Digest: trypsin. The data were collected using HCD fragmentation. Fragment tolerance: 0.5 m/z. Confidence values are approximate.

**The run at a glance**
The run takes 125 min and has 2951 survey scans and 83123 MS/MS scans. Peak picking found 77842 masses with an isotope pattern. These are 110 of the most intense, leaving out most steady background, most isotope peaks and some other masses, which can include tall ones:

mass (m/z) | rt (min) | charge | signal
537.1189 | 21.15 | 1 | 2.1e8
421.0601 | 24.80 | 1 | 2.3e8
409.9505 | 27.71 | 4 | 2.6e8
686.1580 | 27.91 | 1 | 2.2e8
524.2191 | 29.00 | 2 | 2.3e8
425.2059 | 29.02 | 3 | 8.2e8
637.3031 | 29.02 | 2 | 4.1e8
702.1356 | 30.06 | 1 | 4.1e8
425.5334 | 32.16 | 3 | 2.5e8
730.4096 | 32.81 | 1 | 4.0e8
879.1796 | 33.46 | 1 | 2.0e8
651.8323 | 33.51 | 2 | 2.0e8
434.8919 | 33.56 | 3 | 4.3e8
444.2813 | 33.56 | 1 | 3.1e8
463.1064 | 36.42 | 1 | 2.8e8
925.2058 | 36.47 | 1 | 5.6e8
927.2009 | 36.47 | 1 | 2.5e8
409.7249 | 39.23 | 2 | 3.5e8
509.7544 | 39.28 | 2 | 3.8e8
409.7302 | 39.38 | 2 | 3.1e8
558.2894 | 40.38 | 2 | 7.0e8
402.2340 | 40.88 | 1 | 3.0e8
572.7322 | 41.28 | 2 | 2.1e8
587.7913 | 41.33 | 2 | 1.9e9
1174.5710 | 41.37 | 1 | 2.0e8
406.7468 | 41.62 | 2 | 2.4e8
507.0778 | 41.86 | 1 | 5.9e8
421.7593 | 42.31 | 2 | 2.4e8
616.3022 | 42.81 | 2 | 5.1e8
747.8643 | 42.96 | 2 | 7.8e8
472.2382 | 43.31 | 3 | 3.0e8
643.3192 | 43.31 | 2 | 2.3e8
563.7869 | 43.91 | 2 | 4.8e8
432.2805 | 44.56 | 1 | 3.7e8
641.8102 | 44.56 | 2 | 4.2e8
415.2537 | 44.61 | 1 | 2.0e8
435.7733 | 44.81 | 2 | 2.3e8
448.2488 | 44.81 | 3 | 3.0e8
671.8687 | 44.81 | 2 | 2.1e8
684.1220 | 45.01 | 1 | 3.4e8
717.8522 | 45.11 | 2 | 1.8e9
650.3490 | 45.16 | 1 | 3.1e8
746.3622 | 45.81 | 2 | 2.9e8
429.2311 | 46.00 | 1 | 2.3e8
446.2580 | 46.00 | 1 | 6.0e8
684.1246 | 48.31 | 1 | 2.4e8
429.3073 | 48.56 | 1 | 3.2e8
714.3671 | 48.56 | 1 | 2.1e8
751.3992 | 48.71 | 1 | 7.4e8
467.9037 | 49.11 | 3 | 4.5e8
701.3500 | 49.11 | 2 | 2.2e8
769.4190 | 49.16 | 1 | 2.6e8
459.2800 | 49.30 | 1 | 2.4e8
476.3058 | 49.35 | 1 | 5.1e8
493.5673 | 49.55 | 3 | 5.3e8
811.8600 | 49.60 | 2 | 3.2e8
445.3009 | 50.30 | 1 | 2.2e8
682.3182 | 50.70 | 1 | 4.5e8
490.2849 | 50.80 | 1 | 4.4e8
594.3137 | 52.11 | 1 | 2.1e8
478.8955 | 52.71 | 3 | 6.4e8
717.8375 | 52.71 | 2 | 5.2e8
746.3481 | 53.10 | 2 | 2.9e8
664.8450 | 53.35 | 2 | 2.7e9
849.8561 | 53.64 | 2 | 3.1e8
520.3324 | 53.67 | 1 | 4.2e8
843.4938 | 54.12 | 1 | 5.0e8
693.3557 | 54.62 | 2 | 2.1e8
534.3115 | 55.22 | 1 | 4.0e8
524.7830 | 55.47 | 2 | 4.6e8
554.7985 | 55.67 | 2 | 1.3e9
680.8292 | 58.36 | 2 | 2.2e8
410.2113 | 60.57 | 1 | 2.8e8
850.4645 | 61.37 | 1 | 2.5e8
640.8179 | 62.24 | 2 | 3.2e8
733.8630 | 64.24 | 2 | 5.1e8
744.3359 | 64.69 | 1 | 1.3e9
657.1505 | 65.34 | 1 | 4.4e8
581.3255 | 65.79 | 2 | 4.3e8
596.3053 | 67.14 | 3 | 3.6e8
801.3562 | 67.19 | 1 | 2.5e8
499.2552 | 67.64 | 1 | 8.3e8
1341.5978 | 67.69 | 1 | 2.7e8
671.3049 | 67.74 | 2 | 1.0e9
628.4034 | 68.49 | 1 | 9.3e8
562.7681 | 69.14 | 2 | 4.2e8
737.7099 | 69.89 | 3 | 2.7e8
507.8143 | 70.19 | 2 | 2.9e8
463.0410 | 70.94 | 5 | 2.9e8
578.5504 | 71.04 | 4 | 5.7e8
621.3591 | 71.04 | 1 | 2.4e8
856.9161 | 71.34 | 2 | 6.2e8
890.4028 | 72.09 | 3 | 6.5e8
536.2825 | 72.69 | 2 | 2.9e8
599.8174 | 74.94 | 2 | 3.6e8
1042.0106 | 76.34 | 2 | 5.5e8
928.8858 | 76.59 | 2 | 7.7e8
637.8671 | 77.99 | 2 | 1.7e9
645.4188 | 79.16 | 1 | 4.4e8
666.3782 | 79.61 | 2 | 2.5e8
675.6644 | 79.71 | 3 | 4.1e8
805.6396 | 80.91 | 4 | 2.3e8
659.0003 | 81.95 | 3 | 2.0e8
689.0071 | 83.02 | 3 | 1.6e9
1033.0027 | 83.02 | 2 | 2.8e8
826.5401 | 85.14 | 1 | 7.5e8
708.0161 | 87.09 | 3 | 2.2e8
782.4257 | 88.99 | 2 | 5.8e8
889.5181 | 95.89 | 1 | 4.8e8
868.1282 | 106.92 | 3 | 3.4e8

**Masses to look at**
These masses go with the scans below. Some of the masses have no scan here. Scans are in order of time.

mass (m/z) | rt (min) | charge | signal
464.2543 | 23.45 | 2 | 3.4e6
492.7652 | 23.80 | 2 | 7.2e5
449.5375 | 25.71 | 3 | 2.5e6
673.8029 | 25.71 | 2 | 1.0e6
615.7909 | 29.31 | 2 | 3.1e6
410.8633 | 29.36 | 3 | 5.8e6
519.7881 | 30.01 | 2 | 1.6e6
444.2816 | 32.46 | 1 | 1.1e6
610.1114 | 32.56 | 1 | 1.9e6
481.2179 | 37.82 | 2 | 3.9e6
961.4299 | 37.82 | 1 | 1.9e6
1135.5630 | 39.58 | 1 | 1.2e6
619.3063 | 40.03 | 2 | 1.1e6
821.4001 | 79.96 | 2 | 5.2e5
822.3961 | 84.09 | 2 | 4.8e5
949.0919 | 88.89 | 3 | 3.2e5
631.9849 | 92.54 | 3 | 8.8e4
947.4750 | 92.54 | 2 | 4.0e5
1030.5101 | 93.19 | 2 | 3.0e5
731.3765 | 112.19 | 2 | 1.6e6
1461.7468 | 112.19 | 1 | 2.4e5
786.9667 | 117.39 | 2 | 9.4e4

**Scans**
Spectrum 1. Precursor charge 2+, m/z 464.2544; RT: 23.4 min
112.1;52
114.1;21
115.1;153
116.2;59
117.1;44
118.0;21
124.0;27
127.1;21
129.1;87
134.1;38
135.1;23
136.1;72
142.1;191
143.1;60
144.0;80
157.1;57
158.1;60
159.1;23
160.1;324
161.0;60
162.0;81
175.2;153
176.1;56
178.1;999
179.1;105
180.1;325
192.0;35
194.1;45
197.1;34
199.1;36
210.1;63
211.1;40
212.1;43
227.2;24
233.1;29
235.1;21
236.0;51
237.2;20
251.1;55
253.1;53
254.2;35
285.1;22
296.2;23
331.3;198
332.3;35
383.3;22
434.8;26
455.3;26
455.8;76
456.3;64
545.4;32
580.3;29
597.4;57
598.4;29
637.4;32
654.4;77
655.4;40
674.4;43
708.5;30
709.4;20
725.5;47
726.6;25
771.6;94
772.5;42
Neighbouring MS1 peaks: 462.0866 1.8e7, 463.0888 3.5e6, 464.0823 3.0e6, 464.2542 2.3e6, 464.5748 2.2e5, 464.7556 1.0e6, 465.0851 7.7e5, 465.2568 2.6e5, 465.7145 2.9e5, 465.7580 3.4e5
Annotated peaks: y1 at 175.2, y3 at 331.3, y5 at 545.4, y6 at 674.4, y7 at 771.6, b3 at 383.3, b5 at 597.4, b6 at 654.4, y1-H2O at 157.1, y1-NH3 at 158.1, b5-NH3 at 580.3, b6-NH3 at 637.4, a1 at 129.1, b5 iso1 at 598.4, b6 iso1 at 655.4, y7 iso1 at 772.5
Likeliest peptide: RPEVDGVR (0.99)

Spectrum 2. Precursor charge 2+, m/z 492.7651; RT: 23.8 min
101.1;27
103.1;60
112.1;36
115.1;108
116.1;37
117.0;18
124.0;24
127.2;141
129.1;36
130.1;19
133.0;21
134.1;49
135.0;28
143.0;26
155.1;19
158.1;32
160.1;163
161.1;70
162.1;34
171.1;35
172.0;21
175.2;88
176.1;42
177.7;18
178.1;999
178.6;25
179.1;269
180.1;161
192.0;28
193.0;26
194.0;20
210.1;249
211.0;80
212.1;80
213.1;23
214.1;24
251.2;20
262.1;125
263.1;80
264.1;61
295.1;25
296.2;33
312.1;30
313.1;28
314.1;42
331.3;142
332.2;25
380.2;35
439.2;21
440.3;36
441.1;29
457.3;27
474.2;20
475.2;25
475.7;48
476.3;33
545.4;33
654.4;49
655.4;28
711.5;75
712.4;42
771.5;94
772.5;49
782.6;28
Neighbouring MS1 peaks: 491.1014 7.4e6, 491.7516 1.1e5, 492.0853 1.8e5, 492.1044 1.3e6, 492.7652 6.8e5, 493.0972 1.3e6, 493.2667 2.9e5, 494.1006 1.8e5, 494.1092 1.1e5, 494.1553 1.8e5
Annotated peaks: y1 at 175.2, y3 at 331.3, y5 at 545.4, y7 at 771.5, b3 at 440.3, b5 at 654.4, b6 at 711.5, b6 iso1 at 712.4, y7 iso1 at 772.5
Likeliest peptide: [+57.0215]-RPEVDGVR (0.35)

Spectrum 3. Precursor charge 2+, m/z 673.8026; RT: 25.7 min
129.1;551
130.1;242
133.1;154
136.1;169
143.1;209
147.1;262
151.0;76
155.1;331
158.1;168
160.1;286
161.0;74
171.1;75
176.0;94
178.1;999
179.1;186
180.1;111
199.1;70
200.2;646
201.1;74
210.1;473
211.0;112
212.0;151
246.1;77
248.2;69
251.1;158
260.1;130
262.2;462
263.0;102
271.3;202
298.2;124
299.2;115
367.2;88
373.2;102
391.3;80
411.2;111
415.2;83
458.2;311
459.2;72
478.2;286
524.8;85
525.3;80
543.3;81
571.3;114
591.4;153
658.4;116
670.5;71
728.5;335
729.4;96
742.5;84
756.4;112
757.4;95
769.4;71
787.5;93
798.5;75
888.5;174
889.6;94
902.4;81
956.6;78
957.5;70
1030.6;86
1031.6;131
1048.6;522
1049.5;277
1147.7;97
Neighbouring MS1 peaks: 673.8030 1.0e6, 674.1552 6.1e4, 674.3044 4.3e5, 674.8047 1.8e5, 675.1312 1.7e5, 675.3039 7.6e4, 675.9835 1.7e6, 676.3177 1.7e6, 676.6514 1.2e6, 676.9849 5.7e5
Annotated peaks: y1 at 147.1, y2 at 262.2, y3 at 391.3, y4 at 478.2, y5 at 591.4, y6 at 728.5, y7 at 888.5, y8 at 1048.6, y8++ at 524.8, y9 at 1147.7, b2 at 129.1, b3 at 200.2, b4 at 299.2, b7 at 756.4, b9 at 956.6, b10++ at 543.3, y3-H2O at 373.2, a4 at 271.3, y6 iso1 at 729.4, y7 iso1 at 889.6, y8 iso1 at 1049.5
Likeliest peptide: AGAVC[+57.0215]C[+57.0215]HLSEDK (0.90)

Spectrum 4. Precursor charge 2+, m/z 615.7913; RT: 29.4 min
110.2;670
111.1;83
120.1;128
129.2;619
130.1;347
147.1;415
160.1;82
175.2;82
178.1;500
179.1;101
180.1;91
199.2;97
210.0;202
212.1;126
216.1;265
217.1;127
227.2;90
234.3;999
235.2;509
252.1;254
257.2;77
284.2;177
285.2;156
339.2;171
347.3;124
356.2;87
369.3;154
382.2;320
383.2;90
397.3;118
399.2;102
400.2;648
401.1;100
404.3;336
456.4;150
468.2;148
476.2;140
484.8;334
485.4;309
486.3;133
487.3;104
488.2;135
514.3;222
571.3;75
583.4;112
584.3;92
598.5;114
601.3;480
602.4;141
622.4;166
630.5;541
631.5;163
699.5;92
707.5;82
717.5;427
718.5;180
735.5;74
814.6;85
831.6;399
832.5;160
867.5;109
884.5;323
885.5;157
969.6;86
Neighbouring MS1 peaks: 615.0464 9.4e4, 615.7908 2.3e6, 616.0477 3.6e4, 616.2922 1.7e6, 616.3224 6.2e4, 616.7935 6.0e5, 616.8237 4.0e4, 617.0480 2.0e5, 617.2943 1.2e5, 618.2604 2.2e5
Annotated peaks: y1 at 147.1, y2 at 234.3, y3 at 347.3, y4 at 404.3, y6 at 630.5, y7 at 717.5, y8 at 831.6, y9++ at 484.8, b3 at 400.2, b4 at 514.3, b5 at 601.3, b8 at 884.5, y1-H2O at 129.2, y7-H2O at 699.5, b3-H2O at 382.2, b5-H2O at 583.4, b8-NH3 at 867.5, imm. H at 110.2, imm. F at 120.1, b3-H2O iso1 at 383.2, b3 iso1 at 401.1, b5 iso1 at 602.4, y6 iso1 at 631.5, y7 iso1 at 718.5, y8 iso1 at 832.5, b8 iso1 at 885.5
Likeliest peptide: DFHNSPEGISK (0.99)

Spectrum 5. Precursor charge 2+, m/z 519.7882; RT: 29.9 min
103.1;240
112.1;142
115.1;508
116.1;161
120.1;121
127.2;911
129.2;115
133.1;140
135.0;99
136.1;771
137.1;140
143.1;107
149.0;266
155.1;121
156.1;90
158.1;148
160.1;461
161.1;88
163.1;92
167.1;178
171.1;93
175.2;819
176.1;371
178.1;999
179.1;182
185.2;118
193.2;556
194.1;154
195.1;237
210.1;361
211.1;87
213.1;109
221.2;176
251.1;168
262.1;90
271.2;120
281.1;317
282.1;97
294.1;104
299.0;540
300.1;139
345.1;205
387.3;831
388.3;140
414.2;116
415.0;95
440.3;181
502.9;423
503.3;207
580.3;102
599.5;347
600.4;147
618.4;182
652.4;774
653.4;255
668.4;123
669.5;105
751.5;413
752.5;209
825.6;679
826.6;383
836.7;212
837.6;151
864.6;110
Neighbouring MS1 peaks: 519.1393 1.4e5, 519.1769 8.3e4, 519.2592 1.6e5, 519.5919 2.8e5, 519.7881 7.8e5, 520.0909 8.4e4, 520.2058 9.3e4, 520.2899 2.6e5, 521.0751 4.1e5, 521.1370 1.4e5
Annotated peaks: -
Likeliest peptide: no reliable match

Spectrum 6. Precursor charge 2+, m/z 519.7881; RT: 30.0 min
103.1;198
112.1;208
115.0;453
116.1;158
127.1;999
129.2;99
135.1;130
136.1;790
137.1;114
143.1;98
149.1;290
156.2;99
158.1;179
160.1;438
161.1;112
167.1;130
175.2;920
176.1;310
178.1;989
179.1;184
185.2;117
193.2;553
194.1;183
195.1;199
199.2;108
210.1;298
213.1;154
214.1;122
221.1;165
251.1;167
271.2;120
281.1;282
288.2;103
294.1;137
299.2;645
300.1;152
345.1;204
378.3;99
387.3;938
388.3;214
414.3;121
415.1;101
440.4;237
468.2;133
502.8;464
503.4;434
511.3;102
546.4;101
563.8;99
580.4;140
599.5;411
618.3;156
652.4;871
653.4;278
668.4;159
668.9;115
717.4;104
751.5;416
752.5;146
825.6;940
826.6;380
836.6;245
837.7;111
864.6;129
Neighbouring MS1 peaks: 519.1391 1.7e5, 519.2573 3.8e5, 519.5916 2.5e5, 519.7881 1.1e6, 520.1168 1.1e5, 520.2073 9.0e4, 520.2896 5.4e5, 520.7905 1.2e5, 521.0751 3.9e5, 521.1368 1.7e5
Annotated peaks: y1 at 175.2, y2 at 288.2, y3 at 387.3, y5 at 599.5, y7 at 825.6, b3 at 440.4, b5 at 652.4, b6 at 751.5, b7 at 864.6, y1-NH3 at 158.1, b2-NH3 at 294.1, y3 iso1 at 388.3, b5 iso1 at 653.4, b6 iso1 at 752.5, y7 iso1 at 826.6
Likeliest peptide: [+57.0215]-RPEPDVLR (0.85)

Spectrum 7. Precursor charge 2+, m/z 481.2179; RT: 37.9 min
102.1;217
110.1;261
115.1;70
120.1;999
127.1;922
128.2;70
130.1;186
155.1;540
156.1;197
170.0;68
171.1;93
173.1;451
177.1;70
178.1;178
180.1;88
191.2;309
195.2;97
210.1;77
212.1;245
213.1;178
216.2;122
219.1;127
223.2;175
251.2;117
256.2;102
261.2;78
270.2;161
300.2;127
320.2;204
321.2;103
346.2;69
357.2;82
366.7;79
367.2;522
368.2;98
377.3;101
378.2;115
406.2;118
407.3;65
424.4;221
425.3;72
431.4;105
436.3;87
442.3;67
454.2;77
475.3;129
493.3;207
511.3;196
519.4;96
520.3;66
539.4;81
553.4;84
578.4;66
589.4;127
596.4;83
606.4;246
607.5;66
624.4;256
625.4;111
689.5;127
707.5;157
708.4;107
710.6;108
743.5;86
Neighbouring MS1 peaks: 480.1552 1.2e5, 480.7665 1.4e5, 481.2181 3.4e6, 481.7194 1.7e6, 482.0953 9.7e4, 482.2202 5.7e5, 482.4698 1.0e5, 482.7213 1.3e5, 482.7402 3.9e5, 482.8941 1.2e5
Annotated peaks: y1 at 120.1, y2 at 191.2, b2 at 155.1, b3 at 212.1, b5 at 424.4, b6 at 511.3, b7 at 624.4, y1-H2O at 102.1, y2-H2O at 173.1, y3-H2O at 320.2, b5-H2O at 406.2, b6-H2O at 493.3, b7-H2O at 606.4, a2 at 127.1, b5 iso1 at 425.3, b7-H2O iso1 at 607.5, b7 iso1 at 625.4
Likeliest peptide: GPGPDSLM[+15.9949]AT (0.99)

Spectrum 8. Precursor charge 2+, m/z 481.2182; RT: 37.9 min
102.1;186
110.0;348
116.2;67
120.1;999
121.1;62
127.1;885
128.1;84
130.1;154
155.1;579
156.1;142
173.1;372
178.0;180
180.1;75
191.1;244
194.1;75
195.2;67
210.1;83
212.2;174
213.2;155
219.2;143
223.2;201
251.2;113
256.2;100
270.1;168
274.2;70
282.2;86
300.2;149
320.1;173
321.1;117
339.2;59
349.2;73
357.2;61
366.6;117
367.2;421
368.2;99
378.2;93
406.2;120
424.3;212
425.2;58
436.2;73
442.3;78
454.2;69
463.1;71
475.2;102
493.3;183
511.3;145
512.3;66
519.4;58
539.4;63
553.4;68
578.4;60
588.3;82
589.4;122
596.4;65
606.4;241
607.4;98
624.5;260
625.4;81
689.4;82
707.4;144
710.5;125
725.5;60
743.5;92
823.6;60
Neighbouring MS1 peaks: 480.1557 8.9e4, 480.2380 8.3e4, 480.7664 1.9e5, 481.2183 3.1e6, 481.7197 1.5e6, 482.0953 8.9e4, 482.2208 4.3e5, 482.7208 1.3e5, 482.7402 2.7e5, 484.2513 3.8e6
Same precursor as scan 7 and at about the same time. The peaks in common include scan 7's b2, b3, b5, b6, b7, y1 and y2.
Annotated peaks: y1 at 120.1, y2 at 191.1, b2 at 155.1, b3 at 212.2, b5 at 424.3, b6 at 511.3, b7 at 624.5, y1-H2O at 102.1, y2-H2O at 173.1, b3-H2O at 194.1, b5-H2O at 406.2, b6-H2O at 493.3, b7-H2O at 606.4, a2 at 127.1, a7 at 596.4, b5 iso1 at 425.2, b6 iso1 at 512.3, b7-H2O iso1 at 607.4, b7 iso1 at 625.4
Likeliest peptide: GPGPDSLM[+15.9949]AT (0.99)

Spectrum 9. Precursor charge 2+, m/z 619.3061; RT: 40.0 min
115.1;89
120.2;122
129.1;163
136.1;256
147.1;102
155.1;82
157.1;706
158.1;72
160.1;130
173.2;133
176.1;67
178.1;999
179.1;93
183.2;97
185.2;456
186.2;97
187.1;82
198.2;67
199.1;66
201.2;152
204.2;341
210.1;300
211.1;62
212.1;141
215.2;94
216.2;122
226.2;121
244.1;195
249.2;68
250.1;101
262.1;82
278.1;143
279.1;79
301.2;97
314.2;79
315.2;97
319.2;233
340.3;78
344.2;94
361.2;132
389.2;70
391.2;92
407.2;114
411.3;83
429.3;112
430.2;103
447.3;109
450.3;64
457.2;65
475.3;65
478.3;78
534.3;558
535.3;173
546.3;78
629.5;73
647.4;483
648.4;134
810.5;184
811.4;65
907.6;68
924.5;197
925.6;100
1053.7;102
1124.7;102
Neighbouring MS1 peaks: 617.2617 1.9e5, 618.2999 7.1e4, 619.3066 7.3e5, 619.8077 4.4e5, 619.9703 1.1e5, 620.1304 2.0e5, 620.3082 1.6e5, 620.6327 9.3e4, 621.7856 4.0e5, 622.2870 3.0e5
Annotated peaks: y1 at 147.1, y2 at 204.2, y3 at 319.2, y4 at 447.3, y5 at 534.3, y6 at 647.4, y7 at 810.5, y8 at 924.5, y9 at 1053.7, y10 at 1124.7, b2 at 185.2, b3 at 314.2, y1-H2O at 129.1, y3-H2O at 301.2, y4-H2O at 429.3, y6-H2O at 629.5, y8-NH3 at 907.6, b4-NH3 at 411.3, a2 at 157.1, imm. Y at 136.1, y5 iso1 at 535.3, y6 iso1 at 648.4, y7 iso1 at 811.4, y8 iso1 at 925.6
Likeliest peptide: LAENYLSQDGK (0.99)

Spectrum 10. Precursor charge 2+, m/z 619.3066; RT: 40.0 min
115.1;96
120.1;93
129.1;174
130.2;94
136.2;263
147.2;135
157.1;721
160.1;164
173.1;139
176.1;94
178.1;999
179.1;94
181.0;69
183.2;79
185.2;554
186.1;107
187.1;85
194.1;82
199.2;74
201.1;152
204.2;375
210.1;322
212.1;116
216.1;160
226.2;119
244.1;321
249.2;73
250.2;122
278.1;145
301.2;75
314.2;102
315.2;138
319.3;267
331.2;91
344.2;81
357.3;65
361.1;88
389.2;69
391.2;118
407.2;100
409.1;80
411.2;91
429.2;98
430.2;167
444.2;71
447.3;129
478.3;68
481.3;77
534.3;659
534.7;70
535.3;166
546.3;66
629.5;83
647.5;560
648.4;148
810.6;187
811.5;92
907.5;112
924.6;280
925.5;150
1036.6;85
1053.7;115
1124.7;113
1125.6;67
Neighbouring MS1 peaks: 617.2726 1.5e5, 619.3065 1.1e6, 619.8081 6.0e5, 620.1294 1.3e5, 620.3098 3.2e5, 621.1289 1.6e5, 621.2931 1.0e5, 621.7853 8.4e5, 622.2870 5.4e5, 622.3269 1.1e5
The same precursor as scan 9 and at about the same time. Recurring here: scan 9's y3, y4, y5, y6, y7, y8, y9 and y10.
Annotated peaks: y1 at 147.2, y2 at 204.2, y3 at 319.3, y4 at 447.3, y5 at 534.3, y6 at 647.5, y7 at 810.6, y8 at 924.6, y9 at 1053.7, y10 at 1124.7, b2 at 185.2, b3 at 314.2, y1-H2O at 129.1, y3-H2O at 301.2, y4-H2O at 429.2, y4-NH3 at 430.2, y8-NH3 at 907.5, b4-NH3 at 411.2, a2 at 157.1, imm. Y at 136.2, y6 iso1 at 648.4, y7 iso1 at 811.5, y8 iso1 at 925.5, y10 iso1 at 1125.6
Likeliest peptide: LAENYLSQDGK (0.99)

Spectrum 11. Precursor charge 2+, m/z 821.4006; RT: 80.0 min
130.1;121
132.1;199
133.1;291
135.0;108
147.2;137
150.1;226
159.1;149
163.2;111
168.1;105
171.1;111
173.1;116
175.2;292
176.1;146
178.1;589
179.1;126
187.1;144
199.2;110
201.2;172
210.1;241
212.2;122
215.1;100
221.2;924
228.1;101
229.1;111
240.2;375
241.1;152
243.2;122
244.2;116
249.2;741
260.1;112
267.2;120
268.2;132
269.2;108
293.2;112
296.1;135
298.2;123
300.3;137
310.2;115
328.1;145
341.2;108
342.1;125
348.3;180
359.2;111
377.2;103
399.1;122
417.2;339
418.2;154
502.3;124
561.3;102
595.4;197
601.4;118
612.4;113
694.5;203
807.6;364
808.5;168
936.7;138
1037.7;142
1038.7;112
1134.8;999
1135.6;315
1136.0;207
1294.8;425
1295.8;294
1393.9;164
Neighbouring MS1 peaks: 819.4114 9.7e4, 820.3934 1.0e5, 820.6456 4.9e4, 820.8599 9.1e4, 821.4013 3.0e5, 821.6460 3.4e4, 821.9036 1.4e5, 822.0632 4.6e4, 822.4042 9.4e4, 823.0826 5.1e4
Annotated peaks: y1 at 175.2, y3 at 377.2, y5 at 595.4, y6 at 694.5, y7 at 807.6, y8 at 936.7, y9 at 1037.7, y10 at 1134.8, y11 at 1294.8, y12 at 1393.9, b2 at 249.2, b3 at 348.3, a2 at 221.2, y7 iso1 at 808.5, y9 iso1 at 1038.7, y10 iso1 at 1135.6, y11 iso1 at 1295.8
Likeliest peptide: TFVC[+57.0215]PTEIVAFSDR (0.99)

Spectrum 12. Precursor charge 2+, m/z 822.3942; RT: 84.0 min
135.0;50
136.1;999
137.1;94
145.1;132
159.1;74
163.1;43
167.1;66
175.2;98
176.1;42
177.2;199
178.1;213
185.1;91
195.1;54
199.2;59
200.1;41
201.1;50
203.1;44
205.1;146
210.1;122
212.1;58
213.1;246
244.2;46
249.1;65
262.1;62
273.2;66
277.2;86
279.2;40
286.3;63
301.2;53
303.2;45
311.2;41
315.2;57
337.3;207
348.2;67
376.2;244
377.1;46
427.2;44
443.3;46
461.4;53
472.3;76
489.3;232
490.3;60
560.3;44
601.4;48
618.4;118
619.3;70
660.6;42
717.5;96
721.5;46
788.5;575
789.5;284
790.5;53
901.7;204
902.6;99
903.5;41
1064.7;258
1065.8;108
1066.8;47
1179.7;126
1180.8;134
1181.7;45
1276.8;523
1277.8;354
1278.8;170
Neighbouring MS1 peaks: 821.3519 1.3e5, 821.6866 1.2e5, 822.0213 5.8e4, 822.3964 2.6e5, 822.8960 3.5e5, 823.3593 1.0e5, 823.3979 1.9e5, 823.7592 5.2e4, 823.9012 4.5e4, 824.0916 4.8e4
Annotated peaks: y1 at 175.2, y2 at 303.2, y3 at 489.3, y4 at 618.4, y5 at 717.5, y6 at 788.5, y7 at 901.7, y8 at 1064.7, y9 at 1179.7, y10 at 1276.8, b2 at 205.1, y2-NH3 at 286.3, y3-NH3 at 472.3, y4-NH3 at 601.4, a2 at 177.2, imm. Y at 136.1, imm. W at 159.1, y3 iso1 at 490.3, y6 iso1 at 789.5, y7 iso1 at 902.6, y8 iso1 at 1065.8, y10 iso1 at 1277.8
Likeliest peptide: GFYPDYIAVEWQR (0.99)

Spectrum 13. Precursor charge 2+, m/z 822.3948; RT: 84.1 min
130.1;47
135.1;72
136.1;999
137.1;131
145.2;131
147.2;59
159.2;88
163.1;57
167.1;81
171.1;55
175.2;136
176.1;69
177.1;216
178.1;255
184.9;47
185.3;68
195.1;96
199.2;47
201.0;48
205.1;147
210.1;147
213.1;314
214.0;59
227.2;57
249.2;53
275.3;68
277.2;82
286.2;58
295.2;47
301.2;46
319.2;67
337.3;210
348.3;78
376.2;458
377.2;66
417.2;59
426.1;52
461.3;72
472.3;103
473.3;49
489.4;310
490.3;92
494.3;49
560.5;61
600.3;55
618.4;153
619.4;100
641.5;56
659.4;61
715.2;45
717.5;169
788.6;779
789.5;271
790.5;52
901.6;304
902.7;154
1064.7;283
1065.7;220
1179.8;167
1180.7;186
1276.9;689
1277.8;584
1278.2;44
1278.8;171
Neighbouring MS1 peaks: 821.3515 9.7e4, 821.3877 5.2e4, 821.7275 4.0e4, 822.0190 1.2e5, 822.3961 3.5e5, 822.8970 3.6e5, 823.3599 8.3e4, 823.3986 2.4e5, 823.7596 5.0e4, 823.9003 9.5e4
Same precursor as scan 12 and at about the same time. Shared peaks include scan 12's y3, y4, y5, y6, y7, y8, y9 and y10.
Annotated peaks: y1 at 175.2, y3 at 489.4, y4 at 618.4, y5 at 717.5, y6 at 788.6, y7 at 901.6, y8 at 1064.7, y9 at 1179.8, y10 at 1276.9, b2 at 205.1, y2-NH3 at 286.2, y3-NH3 at 472.3, y4-H2O at 600.3, a2 at 177.1, imm. Y at 136.1, imm. W at 159.2, y3 iso1 at 490.3, y6 iso1 at 789.5, y7 iso1 at 902.7, y8 iso1 at 1065.7, y10 iso1 at 1277.8
Likeliest peptide: GFYPDYIAVEWQR (0.99)

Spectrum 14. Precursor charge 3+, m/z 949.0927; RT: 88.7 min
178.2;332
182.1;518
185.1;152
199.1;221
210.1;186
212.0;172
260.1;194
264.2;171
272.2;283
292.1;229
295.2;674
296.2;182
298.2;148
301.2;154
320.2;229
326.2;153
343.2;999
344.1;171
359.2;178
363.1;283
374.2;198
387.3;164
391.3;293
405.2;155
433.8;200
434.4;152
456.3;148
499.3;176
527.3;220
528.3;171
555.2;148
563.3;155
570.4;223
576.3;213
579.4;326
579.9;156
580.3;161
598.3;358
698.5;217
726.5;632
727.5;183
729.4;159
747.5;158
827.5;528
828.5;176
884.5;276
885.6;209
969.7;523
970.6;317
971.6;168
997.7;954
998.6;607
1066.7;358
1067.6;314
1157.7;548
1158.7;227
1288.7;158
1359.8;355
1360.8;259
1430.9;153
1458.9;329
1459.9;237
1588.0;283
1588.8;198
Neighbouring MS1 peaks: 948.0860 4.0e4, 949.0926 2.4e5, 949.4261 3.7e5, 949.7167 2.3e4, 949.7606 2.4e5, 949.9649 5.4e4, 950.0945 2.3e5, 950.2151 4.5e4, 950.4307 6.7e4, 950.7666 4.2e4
Annotated peaks: y1 at 182.1, y2 at 295.2, b3 at 343.2, b5 at 527.3, b5++ at 264.2, b6 at 598.3, b7 at 726.5, b8 at 827.5, b9 at 884.5, b10 at 997.7, b11 at 1157.7, b11++ at 579.4, b12 at 1288.7, b13 at 1359.8, b14 at 1458.9, b15 at 1588.0, b3-NH3 at 326.2, a7 at 698.5, b10++ or a5 at 499.3, a6 or b11-H2O++ at 570.4, b7 iso1 at 727.5, b8 iso1 at 828.5, b10 iso1 at 998.6, b11 iso1 at 1158.7, b13 iso1 at 1360.8, b14 iso1 at 1459.9, b15 iso1 at 1588.8
Likeliest peptide: RADPSAQTGIC[+57.0215]MAVEGDNC[+57.0215]VFDGVIY (0.99)

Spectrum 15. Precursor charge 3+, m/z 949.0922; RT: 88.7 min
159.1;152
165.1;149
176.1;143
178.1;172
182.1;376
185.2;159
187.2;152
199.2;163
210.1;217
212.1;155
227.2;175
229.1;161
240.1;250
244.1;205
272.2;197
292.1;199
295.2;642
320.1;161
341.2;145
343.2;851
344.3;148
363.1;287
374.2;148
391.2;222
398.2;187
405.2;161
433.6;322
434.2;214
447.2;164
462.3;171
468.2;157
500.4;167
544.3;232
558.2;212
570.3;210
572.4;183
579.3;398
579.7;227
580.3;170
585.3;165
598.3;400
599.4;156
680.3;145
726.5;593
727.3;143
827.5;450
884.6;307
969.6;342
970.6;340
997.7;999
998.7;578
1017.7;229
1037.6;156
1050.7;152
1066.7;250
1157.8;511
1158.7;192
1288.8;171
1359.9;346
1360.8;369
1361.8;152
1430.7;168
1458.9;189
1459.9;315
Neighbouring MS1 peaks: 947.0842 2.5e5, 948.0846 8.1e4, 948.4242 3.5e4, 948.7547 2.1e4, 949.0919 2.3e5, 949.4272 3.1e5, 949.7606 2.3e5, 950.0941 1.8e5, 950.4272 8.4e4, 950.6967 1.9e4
Same precursor as scan 14 and at about the same time. The peaks in common include that scan's b8, b9, b10, b11++, b12, b14, y1 and y2.
Annotated peaks: y1 at 182.1, y2 at 295.2, b3 at 343.2, b6 at 598.3, b7 at 726.5, b8 at 827.5, b9 at 884.6, b10 at 997.7, b11++ at 579.3, b12 at 1288.8, b13++ at 680.3, b14 at 1458.9, b19++ at 1017.7, a10 at 969.6, a6 or b11-H2O++ at 570.3, b6 iso1 at 599.4, b7 iso1 at 727.3, b10 iso1 at 998.7
Likeliest peptide: RADPSAQTGIC[+57.0215]MAVEGDNC[+57.0215]VFDGVIY (0.99)

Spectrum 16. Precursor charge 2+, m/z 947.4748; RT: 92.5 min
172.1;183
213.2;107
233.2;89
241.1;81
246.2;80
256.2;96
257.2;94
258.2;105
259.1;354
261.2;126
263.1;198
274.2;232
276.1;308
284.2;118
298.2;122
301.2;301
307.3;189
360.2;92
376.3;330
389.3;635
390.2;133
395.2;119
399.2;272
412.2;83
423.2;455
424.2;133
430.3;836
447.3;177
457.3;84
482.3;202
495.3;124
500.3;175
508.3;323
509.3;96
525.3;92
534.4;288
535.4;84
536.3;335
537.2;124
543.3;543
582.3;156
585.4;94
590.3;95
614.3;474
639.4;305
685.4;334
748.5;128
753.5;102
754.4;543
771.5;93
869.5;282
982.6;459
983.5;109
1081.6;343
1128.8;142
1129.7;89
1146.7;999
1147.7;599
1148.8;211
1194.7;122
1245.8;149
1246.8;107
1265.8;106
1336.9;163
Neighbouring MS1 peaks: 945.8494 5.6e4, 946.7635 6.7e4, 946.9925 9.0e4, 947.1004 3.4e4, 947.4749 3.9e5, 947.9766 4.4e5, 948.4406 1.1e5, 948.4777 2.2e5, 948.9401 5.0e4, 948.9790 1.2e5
Annotated peaks: y3 at 376.3, y4 at 447.3, y5 at 534.4, y9++ at 525.3, y10 at 1146.7, y11 at 1245.8, y13++ at 753.5, b2 at 274.2, b3 at 389.3, b4 at 536.3, y2-NH3 at 258.2, b2-H2O at 256.2, a2 at 246.2, a4 at 508.3, y7 or b6 at 748.5, b3 iso1 at 390.2, y5 iso1 at 535.4, b4 iso1 at 537.2, y10 iso1 at 1147.7, y11 iso1 at 1246.8
Likeliest peptide: LC[+57.0215]DFIVPWDTLSATQK (0.99)

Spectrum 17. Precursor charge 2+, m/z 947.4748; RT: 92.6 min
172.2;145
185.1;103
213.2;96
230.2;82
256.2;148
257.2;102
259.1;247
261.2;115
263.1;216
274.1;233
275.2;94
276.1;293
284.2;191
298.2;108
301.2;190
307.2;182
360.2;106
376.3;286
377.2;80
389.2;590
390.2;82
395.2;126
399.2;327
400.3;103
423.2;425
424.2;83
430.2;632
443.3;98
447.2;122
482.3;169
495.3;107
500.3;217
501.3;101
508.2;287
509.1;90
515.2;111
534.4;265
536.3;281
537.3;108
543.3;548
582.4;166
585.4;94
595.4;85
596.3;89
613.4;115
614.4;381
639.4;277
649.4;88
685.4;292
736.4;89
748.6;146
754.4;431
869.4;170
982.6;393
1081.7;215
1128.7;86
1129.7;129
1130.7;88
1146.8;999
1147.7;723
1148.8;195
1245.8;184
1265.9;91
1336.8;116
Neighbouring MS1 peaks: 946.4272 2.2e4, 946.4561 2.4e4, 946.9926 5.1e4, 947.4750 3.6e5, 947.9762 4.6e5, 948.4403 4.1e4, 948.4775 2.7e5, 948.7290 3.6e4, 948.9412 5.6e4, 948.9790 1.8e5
The same precursor as scan 16 and at about the same time. The peaks in common include scan 16's b2, b3, b4, y3, y5, y10 and y11.
Annotated peaks: y2 at 275.2, y3 at 376.3, y5 at 534.4, y10 at 1146.8, y11 at 1245.8, b2 at 274.1, b3 at 389.2, b4 at 536.3, b5 at 649.4, b2-H2O at 256.2, a4 at 508.2, y7 or b6 at 748.6, y10-H2O or b9-H2O at 1128.7, y3 iso1 at 377.2, b3 iso1 at 390.2, b4 iso1 at 537.3, y10 iso1 at 1147.7
Likeliest peptide: LC[+57.0215]DFIVPWDTLSATQK (0.99)

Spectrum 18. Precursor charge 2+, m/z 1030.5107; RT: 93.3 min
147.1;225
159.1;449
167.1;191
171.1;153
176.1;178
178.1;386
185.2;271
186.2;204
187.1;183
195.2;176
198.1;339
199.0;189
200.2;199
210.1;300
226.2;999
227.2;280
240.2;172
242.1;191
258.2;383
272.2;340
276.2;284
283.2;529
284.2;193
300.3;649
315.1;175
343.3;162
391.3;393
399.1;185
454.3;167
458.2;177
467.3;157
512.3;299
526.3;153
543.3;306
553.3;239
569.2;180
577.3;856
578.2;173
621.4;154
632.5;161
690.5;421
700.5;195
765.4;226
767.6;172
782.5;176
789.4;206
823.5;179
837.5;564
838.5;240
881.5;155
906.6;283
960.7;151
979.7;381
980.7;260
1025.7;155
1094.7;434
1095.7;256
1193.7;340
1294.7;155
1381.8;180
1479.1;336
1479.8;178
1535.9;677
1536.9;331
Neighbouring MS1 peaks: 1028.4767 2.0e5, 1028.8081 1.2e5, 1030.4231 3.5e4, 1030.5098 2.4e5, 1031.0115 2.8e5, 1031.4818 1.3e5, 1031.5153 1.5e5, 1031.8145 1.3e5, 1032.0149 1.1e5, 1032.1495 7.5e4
Annotated peaks: y1 at 147.1, y2 at 276.2, y3 at 391.3, y4 at 577.3, y5 at 690.5, y6 at 837.5, y8 at 979.7, y9 at 1094.7, y10 at 1193.7, y11 at 1294.7, y12 at 1381.8, y14 at 1535.9, b2 at 300.3, a2 at 272.2, imm. W at 159.1, y4 iso1 at 578.2, y6 iso1 at 838.5, y8 iso1 at 980.7, y9 iso1 at 1095.7, y14 iso1 at 1536.9
Likeliest peptide: LWPQGPSTVDAAFLWDEK (0.99)

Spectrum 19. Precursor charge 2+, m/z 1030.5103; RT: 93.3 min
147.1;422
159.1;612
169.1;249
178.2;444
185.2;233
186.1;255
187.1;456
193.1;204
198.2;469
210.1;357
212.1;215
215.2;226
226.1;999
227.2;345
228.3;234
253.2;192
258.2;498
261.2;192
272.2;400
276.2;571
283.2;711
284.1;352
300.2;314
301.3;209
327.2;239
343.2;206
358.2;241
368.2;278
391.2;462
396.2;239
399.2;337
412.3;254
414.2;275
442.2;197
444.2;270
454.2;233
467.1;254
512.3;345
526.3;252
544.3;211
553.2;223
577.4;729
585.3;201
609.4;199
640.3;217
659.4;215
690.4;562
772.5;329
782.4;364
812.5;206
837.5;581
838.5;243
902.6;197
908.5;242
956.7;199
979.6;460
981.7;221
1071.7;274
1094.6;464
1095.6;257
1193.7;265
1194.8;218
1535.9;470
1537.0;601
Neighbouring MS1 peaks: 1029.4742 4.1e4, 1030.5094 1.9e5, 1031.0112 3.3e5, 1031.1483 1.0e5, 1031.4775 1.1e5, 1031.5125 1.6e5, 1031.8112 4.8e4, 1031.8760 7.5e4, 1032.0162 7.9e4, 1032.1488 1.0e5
The same precursor as scan 18 and at about the same time. The peaks in common include that scan's y3, y4, y5, y6, y8, y9, y10 and y14.
Annotated peaks: y1 at 147.1, y2 at 276.2, y3 at 391.2, y4 at 577.4, y5 at 690.4, y6 at 837.5, y7 at 908.5, y8 at 979.6, y9 at 1094.6, y10 at 1193.7, y14 at 1535.9, b2 at 300.2, a2 at 272.2, imm. W at 159.1, y6 iso1 at 838.5, y9 iso1 at 1095.6, y10 iso1 at 1194.8
Likeliest peptide: LWPQGPSTVDAAFLWDEK (0.99)

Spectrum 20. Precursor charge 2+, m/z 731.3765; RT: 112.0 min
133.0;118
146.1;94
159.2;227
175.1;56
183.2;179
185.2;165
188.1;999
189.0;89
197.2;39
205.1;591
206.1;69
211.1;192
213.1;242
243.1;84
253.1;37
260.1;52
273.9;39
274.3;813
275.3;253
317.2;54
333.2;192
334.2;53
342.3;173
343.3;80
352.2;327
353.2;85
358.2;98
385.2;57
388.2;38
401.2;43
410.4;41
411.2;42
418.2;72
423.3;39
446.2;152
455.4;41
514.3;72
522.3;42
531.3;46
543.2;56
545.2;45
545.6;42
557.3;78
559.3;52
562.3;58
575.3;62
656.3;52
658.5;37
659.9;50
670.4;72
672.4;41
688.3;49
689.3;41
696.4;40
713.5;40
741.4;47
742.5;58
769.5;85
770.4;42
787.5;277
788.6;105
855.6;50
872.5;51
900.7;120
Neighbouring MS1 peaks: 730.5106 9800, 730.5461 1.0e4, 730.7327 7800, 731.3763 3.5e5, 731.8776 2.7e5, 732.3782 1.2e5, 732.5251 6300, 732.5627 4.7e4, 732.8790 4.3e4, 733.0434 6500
Annotated peaks: y1 at 205.1, y2 at 352.2, y4 at 562.3, b2 at 213.1, b3 at 342.3, b4 at 455.4, b6 at 672.4, b7 at 787.5, b8 at 900.7, y1-NH3 at 188.1, b7-H2O at 769.5, a2 at 185.2, imm. W at 159.2, y2 iso1 at 353.2, b7-H2O iso1 at 770.4, b7 iso1 at 788.6
Likeliest peptide: VLELC[+57.0215]GDLPIFW (0.99)

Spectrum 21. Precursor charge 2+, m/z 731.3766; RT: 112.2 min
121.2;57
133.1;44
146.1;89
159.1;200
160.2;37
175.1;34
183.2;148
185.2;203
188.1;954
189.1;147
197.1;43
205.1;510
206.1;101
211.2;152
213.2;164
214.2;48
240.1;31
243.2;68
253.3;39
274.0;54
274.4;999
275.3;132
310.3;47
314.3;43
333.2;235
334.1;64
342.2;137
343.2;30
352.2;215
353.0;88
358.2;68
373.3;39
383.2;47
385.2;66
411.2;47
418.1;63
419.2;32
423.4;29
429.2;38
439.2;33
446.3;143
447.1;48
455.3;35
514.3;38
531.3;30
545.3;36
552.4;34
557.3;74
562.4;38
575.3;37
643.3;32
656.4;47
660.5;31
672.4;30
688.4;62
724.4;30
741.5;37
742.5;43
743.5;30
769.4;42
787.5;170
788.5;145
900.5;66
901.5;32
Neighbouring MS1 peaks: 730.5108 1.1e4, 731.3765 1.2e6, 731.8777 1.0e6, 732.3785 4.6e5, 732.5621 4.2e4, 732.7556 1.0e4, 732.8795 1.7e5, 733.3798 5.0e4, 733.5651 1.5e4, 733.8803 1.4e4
Same precursor as scan 20 and at about the same time. Shared peaks include that scan's b3, b4, b6, b7, b8, y1, y2 and y4.
Annotated peaks: y1 at 205.1, y2 at 352.2, y4 at 562.4, b2 at 213.2, b3 at 342.2, b4 at 455.3, b6 at 672.4, b7 at 787.5, b8 at 900.5, y1-NH3 at 188.1, b7-H2O at 769.4, a2 at 185.2, a3 at 314.3, imm. W at 159.1, b8 iso1 at 901.5
Likeliest peptide: VLELC[+57.0215]GDLPIFW (0.99)

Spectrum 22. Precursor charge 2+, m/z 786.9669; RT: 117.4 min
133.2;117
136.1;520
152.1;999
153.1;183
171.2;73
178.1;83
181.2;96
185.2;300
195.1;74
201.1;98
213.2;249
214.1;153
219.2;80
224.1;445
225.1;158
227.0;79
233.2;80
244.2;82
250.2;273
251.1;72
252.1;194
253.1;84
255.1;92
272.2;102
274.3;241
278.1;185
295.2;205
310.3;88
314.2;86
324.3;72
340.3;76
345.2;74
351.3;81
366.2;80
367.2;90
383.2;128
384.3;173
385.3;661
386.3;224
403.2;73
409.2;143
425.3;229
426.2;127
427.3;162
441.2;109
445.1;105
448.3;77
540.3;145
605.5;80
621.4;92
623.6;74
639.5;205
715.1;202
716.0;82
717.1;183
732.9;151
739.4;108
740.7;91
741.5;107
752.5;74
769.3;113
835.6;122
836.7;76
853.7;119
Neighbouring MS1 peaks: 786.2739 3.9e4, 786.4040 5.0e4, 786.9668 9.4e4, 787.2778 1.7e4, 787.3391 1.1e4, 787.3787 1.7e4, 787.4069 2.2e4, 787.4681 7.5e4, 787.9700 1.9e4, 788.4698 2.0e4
Annotated peaks: y2 at 295.2, y3 at 409.2, y5 at 621.4, b2 at 213.2, b3 at 314.2, b5 at 540.3, b8 at 853.7, b2-H2O at 195.1, a2 at 185.2, a4 at 383.2, imm. Y at 136.1
Likeliest peptide: VLTPETVLVLVNYI (0.99)

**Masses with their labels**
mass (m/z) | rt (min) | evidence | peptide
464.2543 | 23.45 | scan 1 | RPEVDGVR
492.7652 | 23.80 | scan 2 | [+57.0215]-RPEVDGVR (only a guess)
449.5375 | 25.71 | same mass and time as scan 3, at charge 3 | AGAVC[+57.0215]C[+57.0215]HLSEDK
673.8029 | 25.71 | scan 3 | AGAVC[+57.0215]C[+57.0215]HLSEDK
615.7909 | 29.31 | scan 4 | DFHNSPEGISK
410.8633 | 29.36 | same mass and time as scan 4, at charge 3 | DFHNSPEGISK
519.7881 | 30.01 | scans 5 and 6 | [+57.0215]-RPEPDVLR
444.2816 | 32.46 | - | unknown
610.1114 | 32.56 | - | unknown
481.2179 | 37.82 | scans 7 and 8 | GPGPDSLM[+15.9949]AT
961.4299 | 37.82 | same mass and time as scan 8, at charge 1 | GPGPDSLM[+15.9949]AT
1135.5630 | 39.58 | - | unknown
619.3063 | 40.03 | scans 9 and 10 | LAENYLSQDGK
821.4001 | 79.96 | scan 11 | TFVC[+57.0215]PTEIVAFSDR
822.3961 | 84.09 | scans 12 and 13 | GFYPDYIAVEWQR
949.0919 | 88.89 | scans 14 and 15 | RADPSAQTGIC[+57.0215]MAVEGDNC[+57.0215]VFDGVIY
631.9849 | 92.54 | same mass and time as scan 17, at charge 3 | LC[+57.0215]DFIVPWDTLSATQK
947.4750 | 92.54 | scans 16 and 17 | LC[+57.0215]DFIVPWDTLSATQK
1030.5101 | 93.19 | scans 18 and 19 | LWPQGPSTVDAAFLWDEK
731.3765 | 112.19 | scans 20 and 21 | VLELC[+57.0215]GDLPIFW
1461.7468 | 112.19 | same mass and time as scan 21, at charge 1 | VLELC[+57.0215]GDLPIFW
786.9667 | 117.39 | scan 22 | VLTPETVLVLVNYI